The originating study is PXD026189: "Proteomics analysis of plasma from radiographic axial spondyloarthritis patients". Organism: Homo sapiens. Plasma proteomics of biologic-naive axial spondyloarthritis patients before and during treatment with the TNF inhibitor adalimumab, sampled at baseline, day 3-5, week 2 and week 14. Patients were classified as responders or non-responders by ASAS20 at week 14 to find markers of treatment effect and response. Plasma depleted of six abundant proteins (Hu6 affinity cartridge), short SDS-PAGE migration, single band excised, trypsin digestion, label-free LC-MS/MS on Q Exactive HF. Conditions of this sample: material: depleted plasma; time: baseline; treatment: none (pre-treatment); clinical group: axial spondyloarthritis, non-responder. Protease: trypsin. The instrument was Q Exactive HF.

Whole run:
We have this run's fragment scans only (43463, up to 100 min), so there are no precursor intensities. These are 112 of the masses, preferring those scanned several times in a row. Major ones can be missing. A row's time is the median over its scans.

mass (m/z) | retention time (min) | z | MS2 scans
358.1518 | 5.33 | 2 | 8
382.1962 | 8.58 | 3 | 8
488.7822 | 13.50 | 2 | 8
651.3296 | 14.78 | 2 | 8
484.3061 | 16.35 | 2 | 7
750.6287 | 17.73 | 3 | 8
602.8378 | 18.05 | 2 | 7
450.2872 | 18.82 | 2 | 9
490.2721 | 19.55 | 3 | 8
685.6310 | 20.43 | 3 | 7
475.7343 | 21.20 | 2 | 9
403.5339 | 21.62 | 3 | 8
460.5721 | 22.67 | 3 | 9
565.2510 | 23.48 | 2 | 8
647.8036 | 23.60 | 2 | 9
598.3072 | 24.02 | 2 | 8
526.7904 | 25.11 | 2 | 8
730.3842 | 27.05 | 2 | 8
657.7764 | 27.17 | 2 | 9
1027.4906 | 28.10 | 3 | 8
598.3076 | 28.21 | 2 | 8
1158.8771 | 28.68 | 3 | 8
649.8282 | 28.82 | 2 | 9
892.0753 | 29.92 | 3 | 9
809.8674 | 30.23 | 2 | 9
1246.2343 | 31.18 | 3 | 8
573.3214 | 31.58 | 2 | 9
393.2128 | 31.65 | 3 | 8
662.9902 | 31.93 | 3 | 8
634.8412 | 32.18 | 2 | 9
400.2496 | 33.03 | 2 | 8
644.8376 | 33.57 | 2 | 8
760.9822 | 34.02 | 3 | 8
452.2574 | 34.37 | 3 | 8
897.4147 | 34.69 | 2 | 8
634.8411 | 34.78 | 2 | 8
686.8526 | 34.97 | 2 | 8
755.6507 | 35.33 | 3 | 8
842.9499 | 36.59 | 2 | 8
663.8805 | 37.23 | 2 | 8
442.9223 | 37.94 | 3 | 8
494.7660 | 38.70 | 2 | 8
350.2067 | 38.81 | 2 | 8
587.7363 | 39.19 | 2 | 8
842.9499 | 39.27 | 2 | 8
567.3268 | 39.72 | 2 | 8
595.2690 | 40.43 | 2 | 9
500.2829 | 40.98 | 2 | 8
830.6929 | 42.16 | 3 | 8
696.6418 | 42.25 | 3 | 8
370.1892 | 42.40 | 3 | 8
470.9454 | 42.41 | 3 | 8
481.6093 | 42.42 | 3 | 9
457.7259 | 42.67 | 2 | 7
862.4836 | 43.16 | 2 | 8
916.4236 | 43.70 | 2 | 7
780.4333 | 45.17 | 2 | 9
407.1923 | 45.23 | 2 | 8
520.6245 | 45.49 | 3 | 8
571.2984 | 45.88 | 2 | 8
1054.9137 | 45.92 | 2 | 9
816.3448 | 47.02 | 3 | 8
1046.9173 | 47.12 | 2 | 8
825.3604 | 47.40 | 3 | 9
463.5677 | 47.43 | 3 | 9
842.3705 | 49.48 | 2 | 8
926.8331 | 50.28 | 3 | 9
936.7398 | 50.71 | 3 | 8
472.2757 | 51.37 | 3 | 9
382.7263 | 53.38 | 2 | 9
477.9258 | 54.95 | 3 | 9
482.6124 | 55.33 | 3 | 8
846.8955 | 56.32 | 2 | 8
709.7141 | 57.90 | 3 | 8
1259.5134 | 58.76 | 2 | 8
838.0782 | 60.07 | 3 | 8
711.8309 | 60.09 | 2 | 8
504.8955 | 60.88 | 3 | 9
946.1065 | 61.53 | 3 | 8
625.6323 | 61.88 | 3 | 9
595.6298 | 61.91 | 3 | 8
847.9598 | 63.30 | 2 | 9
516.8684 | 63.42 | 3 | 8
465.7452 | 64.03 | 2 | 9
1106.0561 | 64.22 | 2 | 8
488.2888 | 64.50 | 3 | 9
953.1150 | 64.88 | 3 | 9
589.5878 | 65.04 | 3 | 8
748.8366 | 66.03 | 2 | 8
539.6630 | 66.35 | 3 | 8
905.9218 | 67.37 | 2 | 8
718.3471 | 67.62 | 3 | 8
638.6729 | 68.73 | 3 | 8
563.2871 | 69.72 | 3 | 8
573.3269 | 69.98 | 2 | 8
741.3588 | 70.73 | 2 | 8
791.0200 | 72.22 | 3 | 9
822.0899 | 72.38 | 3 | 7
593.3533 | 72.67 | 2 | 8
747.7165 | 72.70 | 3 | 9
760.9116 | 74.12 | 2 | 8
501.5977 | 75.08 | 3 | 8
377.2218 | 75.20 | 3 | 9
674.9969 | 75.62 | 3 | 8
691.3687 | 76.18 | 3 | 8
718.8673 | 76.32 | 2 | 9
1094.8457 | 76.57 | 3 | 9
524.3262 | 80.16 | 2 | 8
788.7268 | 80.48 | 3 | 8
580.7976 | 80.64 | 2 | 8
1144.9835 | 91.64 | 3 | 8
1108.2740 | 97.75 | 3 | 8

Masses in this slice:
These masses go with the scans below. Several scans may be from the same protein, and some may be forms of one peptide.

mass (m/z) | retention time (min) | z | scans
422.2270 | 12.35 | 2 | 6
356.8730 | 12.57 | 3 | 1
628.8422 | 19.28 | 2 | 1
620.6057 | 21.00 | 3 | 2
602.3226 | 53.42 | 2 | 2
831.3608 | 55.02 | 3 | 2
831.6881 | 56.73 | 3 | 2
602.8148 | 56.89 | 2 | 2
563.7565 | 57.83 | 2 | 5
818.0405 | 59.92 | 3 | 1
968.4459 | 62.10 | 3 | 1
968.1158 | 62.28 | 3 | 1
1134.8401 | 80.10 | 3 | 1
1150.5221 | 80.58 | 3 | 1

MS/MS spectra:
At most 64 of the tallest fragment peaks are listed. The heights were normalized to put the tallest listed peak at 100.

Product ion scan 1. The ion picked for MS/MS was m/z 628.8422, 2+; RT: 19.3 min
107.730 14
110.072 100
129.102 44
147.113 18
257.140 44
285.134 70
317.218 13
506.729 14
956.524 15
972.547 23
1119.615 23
Ion assignments: y1 +K (147.113); y3 +GL (317.218); y9 (972.547); y10 +F (1119.615); b2 +HF (285.134); y1-H2O (129.102); a2 (257.140); immonium H (110.072)
Call: HFQNLGKDGLK
Confidence in the match: probable, 90%
Protein: Afamin (AFM, P43652)

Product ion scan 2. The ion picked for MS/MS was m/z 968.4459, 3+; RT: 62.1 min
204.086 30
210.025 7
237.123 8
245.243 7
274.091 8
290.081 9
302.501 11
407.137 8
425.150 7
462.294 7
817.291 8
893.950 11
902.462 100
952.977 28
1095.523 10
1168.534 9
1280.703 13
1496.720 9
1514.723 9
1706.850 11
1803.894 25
Ion assignments: y4 (462.294); y9 (1095.523); y13 (1496.720); y15 +PI (1706.850); y16 +P (1803.894); y16++ (902.462); y17++ +T (952.977); b3 +YTC(+57.02) (425.150); y16-NH3++ (893.950); b3-H2O (407.137); a2 (237.123); int(C(+57.02)E) (290.081)
Call: YTC(+57.02)QGN(+0.98)SWTPPISNSLTC(+57.02)EKDTLTK picked at isotope +1
Confidence in the match: favoured, 75%
Other contenders: YTC(+57.02)Q(+0.98)GNSWTPPISNSLTC(+57.02)EKDTLTK picked at isotope +1 (outside chance, 15%)
Protein: Complement component C6 (C6, P13671)

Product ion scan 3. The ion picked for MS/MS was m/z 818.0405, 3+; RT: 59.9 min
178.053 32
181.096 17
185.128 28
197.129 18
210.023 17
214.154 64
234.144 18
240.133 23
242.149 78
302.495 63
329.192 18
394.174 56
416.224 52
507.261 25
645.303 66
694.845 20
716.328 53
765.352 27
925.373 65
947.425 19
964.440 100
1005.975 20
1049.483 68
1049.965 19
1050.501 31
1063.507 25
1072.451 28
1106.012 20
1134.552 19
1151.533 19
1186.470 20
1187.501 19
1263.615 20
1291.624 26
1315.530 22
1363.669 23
Ion assignments: y2 +SK (234.144); y3 +C(+57.02) (394.174); y4 +I (507.261); y6 +EQ(+0.98) (765.352); y7 +C(+57.02) (925.373); y8 +F (1072.451); y9 +N (1186.470); y10 +E (1315.530); y17++ (1106.012); b2 +QI (242.149); b11-NH3 (1363.669); b15-H2O++ (964.440); a2 (214.154)
Call: QIVVDKYYQENFC(+57.02)EQ(+0.98)IC(+57.02)SK
Confidence in the match: probable, 95%
Protein: Complement component C6 (C6, P13671)

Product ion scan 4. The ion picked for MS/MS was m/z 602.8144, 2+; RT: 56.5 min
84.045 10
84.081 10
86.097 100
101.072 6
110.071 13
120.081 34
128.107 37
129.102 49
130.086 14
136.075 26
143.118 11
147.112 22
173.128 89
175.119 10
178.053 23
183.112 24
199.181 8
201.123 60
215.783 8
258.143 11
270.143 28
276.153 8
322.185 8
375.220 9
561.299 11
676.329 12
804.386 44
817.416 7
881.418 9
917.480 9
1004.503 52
Ion assignments: y1 +K (147.112); y2 +Q(+0.98) (276.153); y3 +V (375.220); y4 +W (561.299); y5 +D (676.329); y6 +Q (804.386); y7 +I (917.480); y8 +S (1004.503); b2 +VT (201.123); y1-H2O (129.102); y1-NH3 (130.086); y2-H2O (258.143); b2-H2O (183.112); b3-H2O (270.143); a2 (173.128); immonium Q-NH3 (84.045); immonium K-NH3 (84.081); immonium L/I (86.097); immonium Q (101.072)
Call: VTSIQDWVQ(+0.98)K
Confidence in the match: secure, 99%
Protein: Haptoglobin (HP, P00738)

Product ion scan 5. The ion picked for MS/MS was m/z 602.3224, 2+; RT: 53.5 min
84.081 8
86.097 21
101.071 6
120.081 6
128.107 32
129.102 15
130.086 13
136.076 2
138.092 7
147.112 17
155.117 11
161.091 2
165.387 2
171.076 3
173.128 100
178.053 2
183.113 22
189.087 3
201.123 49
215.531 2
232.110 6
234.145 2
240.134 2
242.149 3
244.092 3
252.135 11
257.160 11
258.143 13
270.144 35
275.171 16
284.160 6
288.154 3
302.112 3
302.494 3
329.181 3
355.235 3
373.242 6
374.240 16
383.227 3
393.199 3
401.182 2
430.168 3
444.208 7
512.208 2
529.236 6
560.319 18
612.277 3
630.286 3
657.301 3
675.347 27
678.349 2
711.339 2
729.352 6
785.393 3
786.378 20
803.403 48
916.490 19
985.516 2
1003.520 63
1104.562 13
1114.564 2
Compared with scan 4, this peptide measures about 0.98 Da lighter. The peaks in common include scan 4's b2 and y1. Moved by the same mass: scan 4's y2 to 275.171, y3 to 374.240, y4 to 560.319, y5 to 675.347, y6 to 803.403.
Ion assignments: y1 +K (147.112); y2 +Q (275.171); y3 +V (374.240); y4 +W (560.319); y5 +D (675.347); y6 +Q (803.403); y7 +I (916.490); y8 +S (1003.520); y9 +T (1104.562); b2 +VT (201.123); b3 +S (288.154); y1-H2O (129.102); y1-NH3 (130.086); y2-H2O (257.160); y2-NH3 (258.143); y6-H2O (785.393); y6-NH3 (786.378); y6-H2O++ (393.199); y8-H2O (985.516); b2-H2O (183.113); b3-H2O (270.144); b4-H2O (383.227); a2 (173.128); int(TS-CO) (161.091); int(TS-H2O) (171.076); int(TS) (189.087); int(IQ) (242.149); int(QD) (244.092); int(DW) (302.112); int(SIQ) (329.181); int(DWV) (401.182); int(SIQD) (444.208); int(QDWV) (529.236); immonium K-NH3 (84.081); immonium L/I (86.097); immonium Q (101.071)
Call: VTSIQDWVQK
Confidence in the match: secure, 99%
Protein: Haptoglobin (HP, P00738)

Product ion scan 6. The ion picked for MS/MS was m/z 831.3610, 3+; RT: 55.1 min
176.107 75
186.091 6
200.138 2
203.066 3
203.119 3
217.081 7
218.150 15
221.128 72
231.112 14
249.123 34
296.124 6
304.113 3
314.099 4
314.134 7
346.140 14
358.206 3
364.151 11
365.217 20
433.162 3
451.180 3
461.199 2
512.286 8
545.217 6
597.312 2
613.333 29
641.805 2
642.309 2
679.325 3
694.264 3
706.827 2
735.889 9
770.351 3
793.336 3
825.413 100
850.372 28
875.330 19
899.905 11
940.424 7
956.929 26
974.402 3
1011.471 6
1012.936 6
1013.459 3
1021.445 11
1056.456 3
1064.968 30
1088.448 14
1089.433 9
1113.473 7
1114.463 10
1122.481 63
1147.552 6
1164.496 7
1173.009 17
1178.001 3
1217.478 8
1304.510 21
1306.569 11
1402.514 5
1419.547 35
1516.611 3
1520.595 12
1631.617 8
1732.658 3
Ion assignments: y2 +AK (218.150); y3 +F (365.217); y4 +F (512.286); y5 +T (613.333); y7 +PD (825.413); y9 +AD (1011.471); y11++ +RD (641.805); y13++ +QE (770.351); y14++ +C(+57.02) (850.372); y15++ +V (899.905); y16++ +N (956.929); y17++ +E (1021.445); y18++ +S (1064.968); y19++ +D (1122.481); y20++ +T (1173.009); b2 +FT (249.123); b3 +D (364.151); b4 +S (451.180); b6 +EN (694.264); b7 +V (793.336); y2-H2O (200.138); y17-NH3++ (1012.936); y18-NH3++ (1056.456); y19-H2O++ (1113.473); b2-H2O (231.112); b3-H2O (346.140); a2 (221.128); int(DS) (203.066); int(TD) (217.081); int(PDT-H2O) (296.124); int(TDS) (304.113); int(PDT) (314.134); int(PDTF) (461.199); y11++ M+1 (642.309)
Call: FTDSENVC(+57.02)QERDADPDTFFAK
Confidence in the match: secure, 99%
Protein: Afamin (AFM, P43652)

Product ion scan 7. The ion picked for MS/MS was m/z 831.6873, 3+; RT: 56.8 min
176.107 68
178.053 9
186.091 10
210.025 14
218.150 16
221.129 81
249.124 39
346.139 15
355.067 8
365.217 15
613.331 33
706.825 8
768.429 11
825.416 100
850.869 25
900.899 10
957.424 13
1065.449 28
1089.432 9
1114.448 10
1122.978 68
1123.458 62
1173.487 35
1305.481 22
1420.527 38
Relative to scan 6, the neutral mass is about 0.98 Da heavier. Recurring here: that scan's b2, y2, y3, y5 and y7. Shifted by that mass, divided by the ion's charge: scan 6's y14++ to 850.869, y16++ to 957.424, y18++ to 1065.449, y19++ to 1122.978, y20++ to 1173.487.
Ion assignments: y2 +AK (218.150); y3 +F (365.217); y5 +TF (613.331); y7 +PD (825.416); y14++ (850.869); y16++ +NV (957.424); y18++ +SE (1065.449); y19++ +D (1122.978); y20++ +T (1173.487); b2 +FT (249.124); y19-NH3++ (1114.448); b3-H2O (346.139); a2 (221.129)
Call: FTDSENVC(+57.02)Q(+0.98)ERDADPDTFFAK
Confidence in the match: probable, 85%
Protein: Afamin (AFM, P43652)

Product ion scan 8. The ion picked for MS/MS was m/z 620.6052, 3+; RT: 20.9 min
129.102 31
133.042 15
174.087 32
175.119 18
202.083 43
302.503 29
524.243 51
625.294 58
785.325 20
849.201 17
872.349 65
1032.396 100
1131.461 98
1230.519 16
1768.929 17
Ion assignments: y1 +R (175.119); y4 +EGY (524.243); y5 +T (625.294); y6 +C(+57.02) (785.325); y7 +S (872.349); y8 +C(+57.02) (1032.396); y9 +V (1131.461); y10 +V (1230.519); b2 +NS (202.083); a2 (174.087); immonium C(cam) (133.042)
Call: NSADNKVVC(+57.02)SC(+57.02)TEGYR
Confidence in the match: secure, 99%
Protein: Coagulation factor IX (F9, P00740)

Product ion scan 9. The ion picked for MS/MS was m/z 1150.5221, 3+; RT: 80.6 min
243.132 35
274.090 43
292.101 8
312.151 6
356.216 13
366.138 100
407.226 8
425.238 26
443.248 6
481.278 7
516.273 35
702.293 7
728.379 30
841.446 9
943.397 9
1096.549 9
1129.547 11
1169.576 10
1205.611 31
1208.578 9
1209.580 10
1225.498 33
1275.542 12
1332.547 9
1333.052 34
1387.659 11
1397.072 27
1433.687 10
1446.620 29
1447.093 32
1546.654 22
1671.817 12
Ion assignments: y21++ (1225.498); y23++ +DV (1332.547); y24++ +E (1397.072); y27++ +SLV (1546.654); b2 +EL (243.132); b3 +I (356.216); b4 +S (443.248); b4-H2O (425.238); y23++ M+1 (1333.052)
Call: ELISLVEDVSSNYDGC(+57.02)C(+57.02)EGDVVQC(+57.02)IRDTSK picked at isotope +2
Confidence in the match: probable, 90%
Protein: Afamin (AFM, P43652)

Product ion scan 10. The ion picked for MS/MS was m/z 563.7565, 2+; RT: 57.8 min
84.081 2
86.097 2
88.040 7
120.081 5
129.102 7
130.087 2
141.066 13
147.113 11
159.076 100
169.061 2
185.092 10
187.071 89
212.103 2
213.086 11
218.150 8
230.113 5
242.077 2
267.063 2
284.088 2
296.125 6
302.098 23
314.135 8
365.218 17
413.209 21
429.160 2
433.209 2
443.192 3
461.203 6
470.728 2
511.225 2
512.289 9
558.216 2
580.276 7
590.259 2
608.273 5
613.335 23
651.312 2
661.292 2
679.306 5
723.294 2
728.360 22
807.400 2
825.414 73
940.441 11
Compared with scan 6, the neutral mass is about 1365.56 Da lighter. Recurring here: that scan's y2, y3, y4, y5 and y7.
Ion assignments: y1 +K (147.113); y2 +A (218.150); y3 +F (365.218); y4 +F (512.289); y5 +T (613.335); y6 +D (728.360); y7 +P (825.414); y7++ (413.209); y8 +D (940.441); y8++ (470.728); b2 +DA (187.071); b3 +D (302.098); y1-H2O (129.102); y1-NH3 (130.087); y7-H2O (807.400); b2-H2O (169.061); b3-H2O (284.088); a1 (88.040); a2 (159.076); int(DP-CO) (185.092); int(DP) (213.086); int(PDT-H2O) (296.125); int(PDT) (314.135); int(DPDT) (429.160); int(PDTF) (461.203); int(PDTFF) (608.273); int(PDTFFA) (679.306); immonium K-NH3 (84.081); immonium F (120.081)
Call: DADPDTFFAK
Confidence in the match: secure, 99%
Protein: Afamin (AFM, P43652)

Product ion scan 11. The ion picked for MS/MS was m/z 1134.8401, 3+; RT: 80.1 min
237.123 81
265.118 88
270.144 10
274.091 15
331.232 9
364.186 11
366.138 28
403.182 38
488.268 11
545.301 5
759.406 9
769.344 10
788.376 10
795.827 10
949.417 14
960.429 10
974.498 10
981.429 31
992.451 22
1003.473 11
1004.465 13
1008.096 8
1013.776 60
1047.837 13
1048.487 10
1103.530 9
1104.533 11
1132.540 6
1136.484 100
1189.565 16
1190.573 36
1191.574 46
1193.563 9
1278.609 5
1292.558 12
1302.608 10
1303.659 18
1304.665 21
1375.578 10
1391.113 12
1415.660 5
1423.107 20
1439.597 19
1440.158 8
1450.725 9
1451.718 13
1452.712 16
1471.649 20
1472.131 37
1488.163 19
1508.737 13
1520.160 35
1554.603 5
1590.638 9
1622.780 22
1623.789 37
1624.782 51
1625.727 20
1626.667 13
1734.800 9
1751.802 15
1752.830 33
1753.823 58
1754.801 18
Ion assignments: y4 (545.301); y6 +NE (788.376); y8 +SQ(+0.98) (1004.465); y10 +C(+57.02)Q (1292.558); y11 +M(+15.99) (1439.597); y12 +D (1554.603); y23++ (1423.107); y24++ +P (1471.649); y25++ +P (1520.160); y25+++ (1013.776); b2 +TY (265.118); b3 +V (364.186); b10 (1132.540); y11-CH4SO (1375.578); y23-CH4SO++ (1391.113); y25-CH4SO++ (1488.163); b14-H2O (1622.780); b14-NH3 (1623.789); a2 (237.123); a10 (1104.533); b14-NH3 M+1 (1624.782)
Call: TYVPPPFSQDLFTFHADM(+15.99)C(+57.02)QSQ(+0.98)NEELQR
Confidence in the match: favoured, 65%
Other contenders: TYVPPPFSQDLFTFHADM(+15.99)C(+57.02)Q(+0.98)SQNEELQR (outside chance, 15%); TYVPPPFSQDLFTFHADM(+15.99)C(+57.02)QSQN(+0.98)EELQR (outside chance, 10%)
These differ only in where the modification sits.
Protein: Afamin (AFM, P43652)

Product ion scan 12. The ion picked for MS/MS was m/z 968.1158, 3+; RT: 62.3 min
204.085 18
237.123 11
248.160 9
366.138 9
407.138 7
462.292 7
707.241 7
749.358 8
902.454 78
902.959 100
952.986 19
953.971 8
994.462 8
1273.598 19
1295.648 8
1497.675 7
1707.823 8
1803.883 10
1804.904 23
Ion assignments: y2 +TK (248.160); y4 +TL (462.292); y11 (1295.648); y13++ +SN(+0.98) (749.358); y16 +PPI (1804.904); y16++ (902.959); b3-H2O (407.138); b6-NH3 (707.241); a2 (237.123)
Call: YTC(+57.02)QGNSWTPPISN(+0.98)SLTC(+57.02)EKDTLTK
Confidence in the match: uncertain, 55%
Other contenders: YTC(+57.02)QGNSWTPPISNSLTC(+57.02)EKDTLTK picked at isotope +1 (outside chance, 15%); YTC(+57.02)QGN(+0.98)SWTPPISNSLTC(+57.02)EKDTLTK (outside chance, 5%); YTC(+57.02)Q(+0.98)GNSWTPPISNSLTC(+57.02)EKDTLTK (outside chance, 5%)
Protein: Complement component C6 (C6, P13671)

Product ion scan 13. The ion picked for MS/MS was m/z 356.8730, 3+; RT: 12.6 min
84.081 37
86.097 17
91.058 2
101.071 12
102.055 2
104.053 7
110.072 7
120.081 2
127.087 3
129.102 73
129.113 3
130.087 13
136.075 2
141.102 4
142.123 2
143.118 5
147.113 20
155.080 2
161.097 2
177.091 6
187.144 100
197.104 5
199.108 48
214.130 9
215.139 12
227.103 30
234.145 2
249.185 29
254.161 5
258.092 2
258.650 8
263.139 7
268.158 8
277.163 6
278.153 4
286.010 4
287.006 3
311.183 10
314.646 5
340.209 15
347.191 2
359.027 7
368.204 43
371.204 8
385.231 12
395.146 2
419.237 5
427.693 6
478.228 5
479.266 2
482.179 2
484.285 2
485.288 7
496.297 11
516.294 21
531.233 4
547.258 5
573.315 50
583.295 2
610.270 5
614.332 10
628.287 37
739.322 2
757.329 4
Ion assignments: y1 +K (147.113); y4++ +SYR (277.163); y6++ +ST (371.204); y8++ +LL (484.285); b2 +TL (215.139); b5 +LST (516.294); y1-H2O (129.102); y1-NH3 (130.087); a2 (187.144); immonium K-NH3 (84.081); immonium L/I (86.097); immonium R (129.113); immonium Y (136.075)
Call: TLLSTSYRK
Confidence in the match: outside chance, 35%
Protein: E3 ubiquitin-protein ligase UBR4 (UBR4, Q5T4S7), if the peptide is right

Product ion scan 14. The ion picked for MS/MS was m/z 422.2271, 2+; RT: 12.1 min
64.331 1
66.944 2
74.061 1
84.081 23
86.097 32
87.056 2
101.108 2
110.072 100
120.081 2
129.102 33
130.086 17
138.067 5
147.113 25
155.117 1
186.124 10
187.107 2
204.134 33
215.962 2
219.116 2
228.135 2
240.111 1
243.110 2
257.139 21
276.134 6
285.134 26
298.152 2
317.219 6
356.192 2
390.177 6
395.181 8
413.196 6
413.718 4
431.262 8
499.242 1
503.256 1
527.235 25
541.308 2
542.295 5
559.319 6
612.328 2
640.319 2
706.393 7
Relative to scan 1, this peptide measures about 413.23 Da lighter. The peaks in common include that scan's b2 and y1. Moved by the same mass: scan 1's y9 to 559.319 (y5 here), y10 to 706.393 (y6 here).
Ion assignments: y1 +K (147.113); y2 +G (204.134); y3 +L (317.219); y4 +N (431.262); y5 +Q (559.319); y6 +F (706.393); b2 +HF (285.134); b3 +Q (413.196); b4 +N (527.235); b5 +L (640.319); y1-H2O (129.102); y1-NH3 (130.086); y2-H2O (186.124); y2-NH3 (187.107); y5-NH3 (542.295); b3-H2O (395.181); a2 (257.139); a4 (499.242); a5 (612.328); parent-NH3++ (413.718); int(NL) (228.135); int(QN) (243.110); int(FQ) (276.134); int(QNL) (356.192); int(FQN) (390.177); immonium K-NH3 (84.081); immonium L/I (86.097); immonium N (87.056); immonium K (101.108); immonium H (110.072); immonium F (120.081)
Call: HFQNLGK
Confidence in the match: secure, 99%
Protein: Afamin (AFM, P43652)

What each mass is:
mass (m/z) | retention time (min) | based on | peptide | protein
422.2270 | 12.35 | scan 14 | HFQNLGK | AFM
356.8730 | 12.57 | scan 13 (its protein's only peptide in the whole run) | TLLSTSYRK (only a guess) | UBR4, if the peptide is right (rests on one peptide)
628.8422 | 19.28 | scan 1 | HFQNLGKDGLK | AFM
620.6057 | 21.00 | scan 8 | NSADNKVVC(+57.02)SC(+57.02)TEGYR | F9
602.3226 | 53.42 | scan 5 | VTSIQDWVQK | HP
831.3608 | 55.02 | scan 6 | FTDSENVC(+57.02)QERDADPDTFFAK | AFM
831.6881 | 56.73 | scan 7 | FTDSENVC(+57.02)Q(+0.98)ERDADPDTFFAK | AFM
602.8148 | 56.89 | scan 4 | VTSIQDWVQ(+0.98)K | HP
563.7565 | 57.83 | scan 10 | DADPDTFFAK | AFM
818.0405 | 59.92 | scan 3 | QIVVDKYYQENFC(+57.02)EQ(+0.98)IC(+57.02)SK | C6
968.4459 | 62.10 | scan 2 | YTC(+57.02)QGN(+0.98)SWTPPISNSLTC(+57.02)EKDTLTK picked at isotope +1 (uncertain) | C6
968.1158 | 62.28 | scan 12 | YTC(+57.02)QGNSWTPPISN(+0.98)SLTC(+57.02)EKDTLTK (modification uncertain) | C6
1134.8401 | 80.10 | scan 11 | TYVPPPFSQDLFTFHADM(+15.99)C(+57.02)QSQ(+0.98)NEELQR (site uncertain) | AFM
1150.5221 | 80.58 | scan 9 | ELISLVEDVSSNYDGC(+57.02)C(+57.02)EGDVVQC(+57.02)IRDTSK picked at isotope +2 | AFM

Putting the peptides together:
- Scans 1, 6, 7, 9, 10, 11 and 14: 6 peptides of Afamin (AFM, P43652). These scans cover residues 254-283, 333-353, 418-428 and 518-545 of its 599 residues.
- Scans 2, 3 and 12: 2 peptides of Complement component C6 (C6, P13671). These scans cover residues 49-67 and 744-768 of its 934 residues.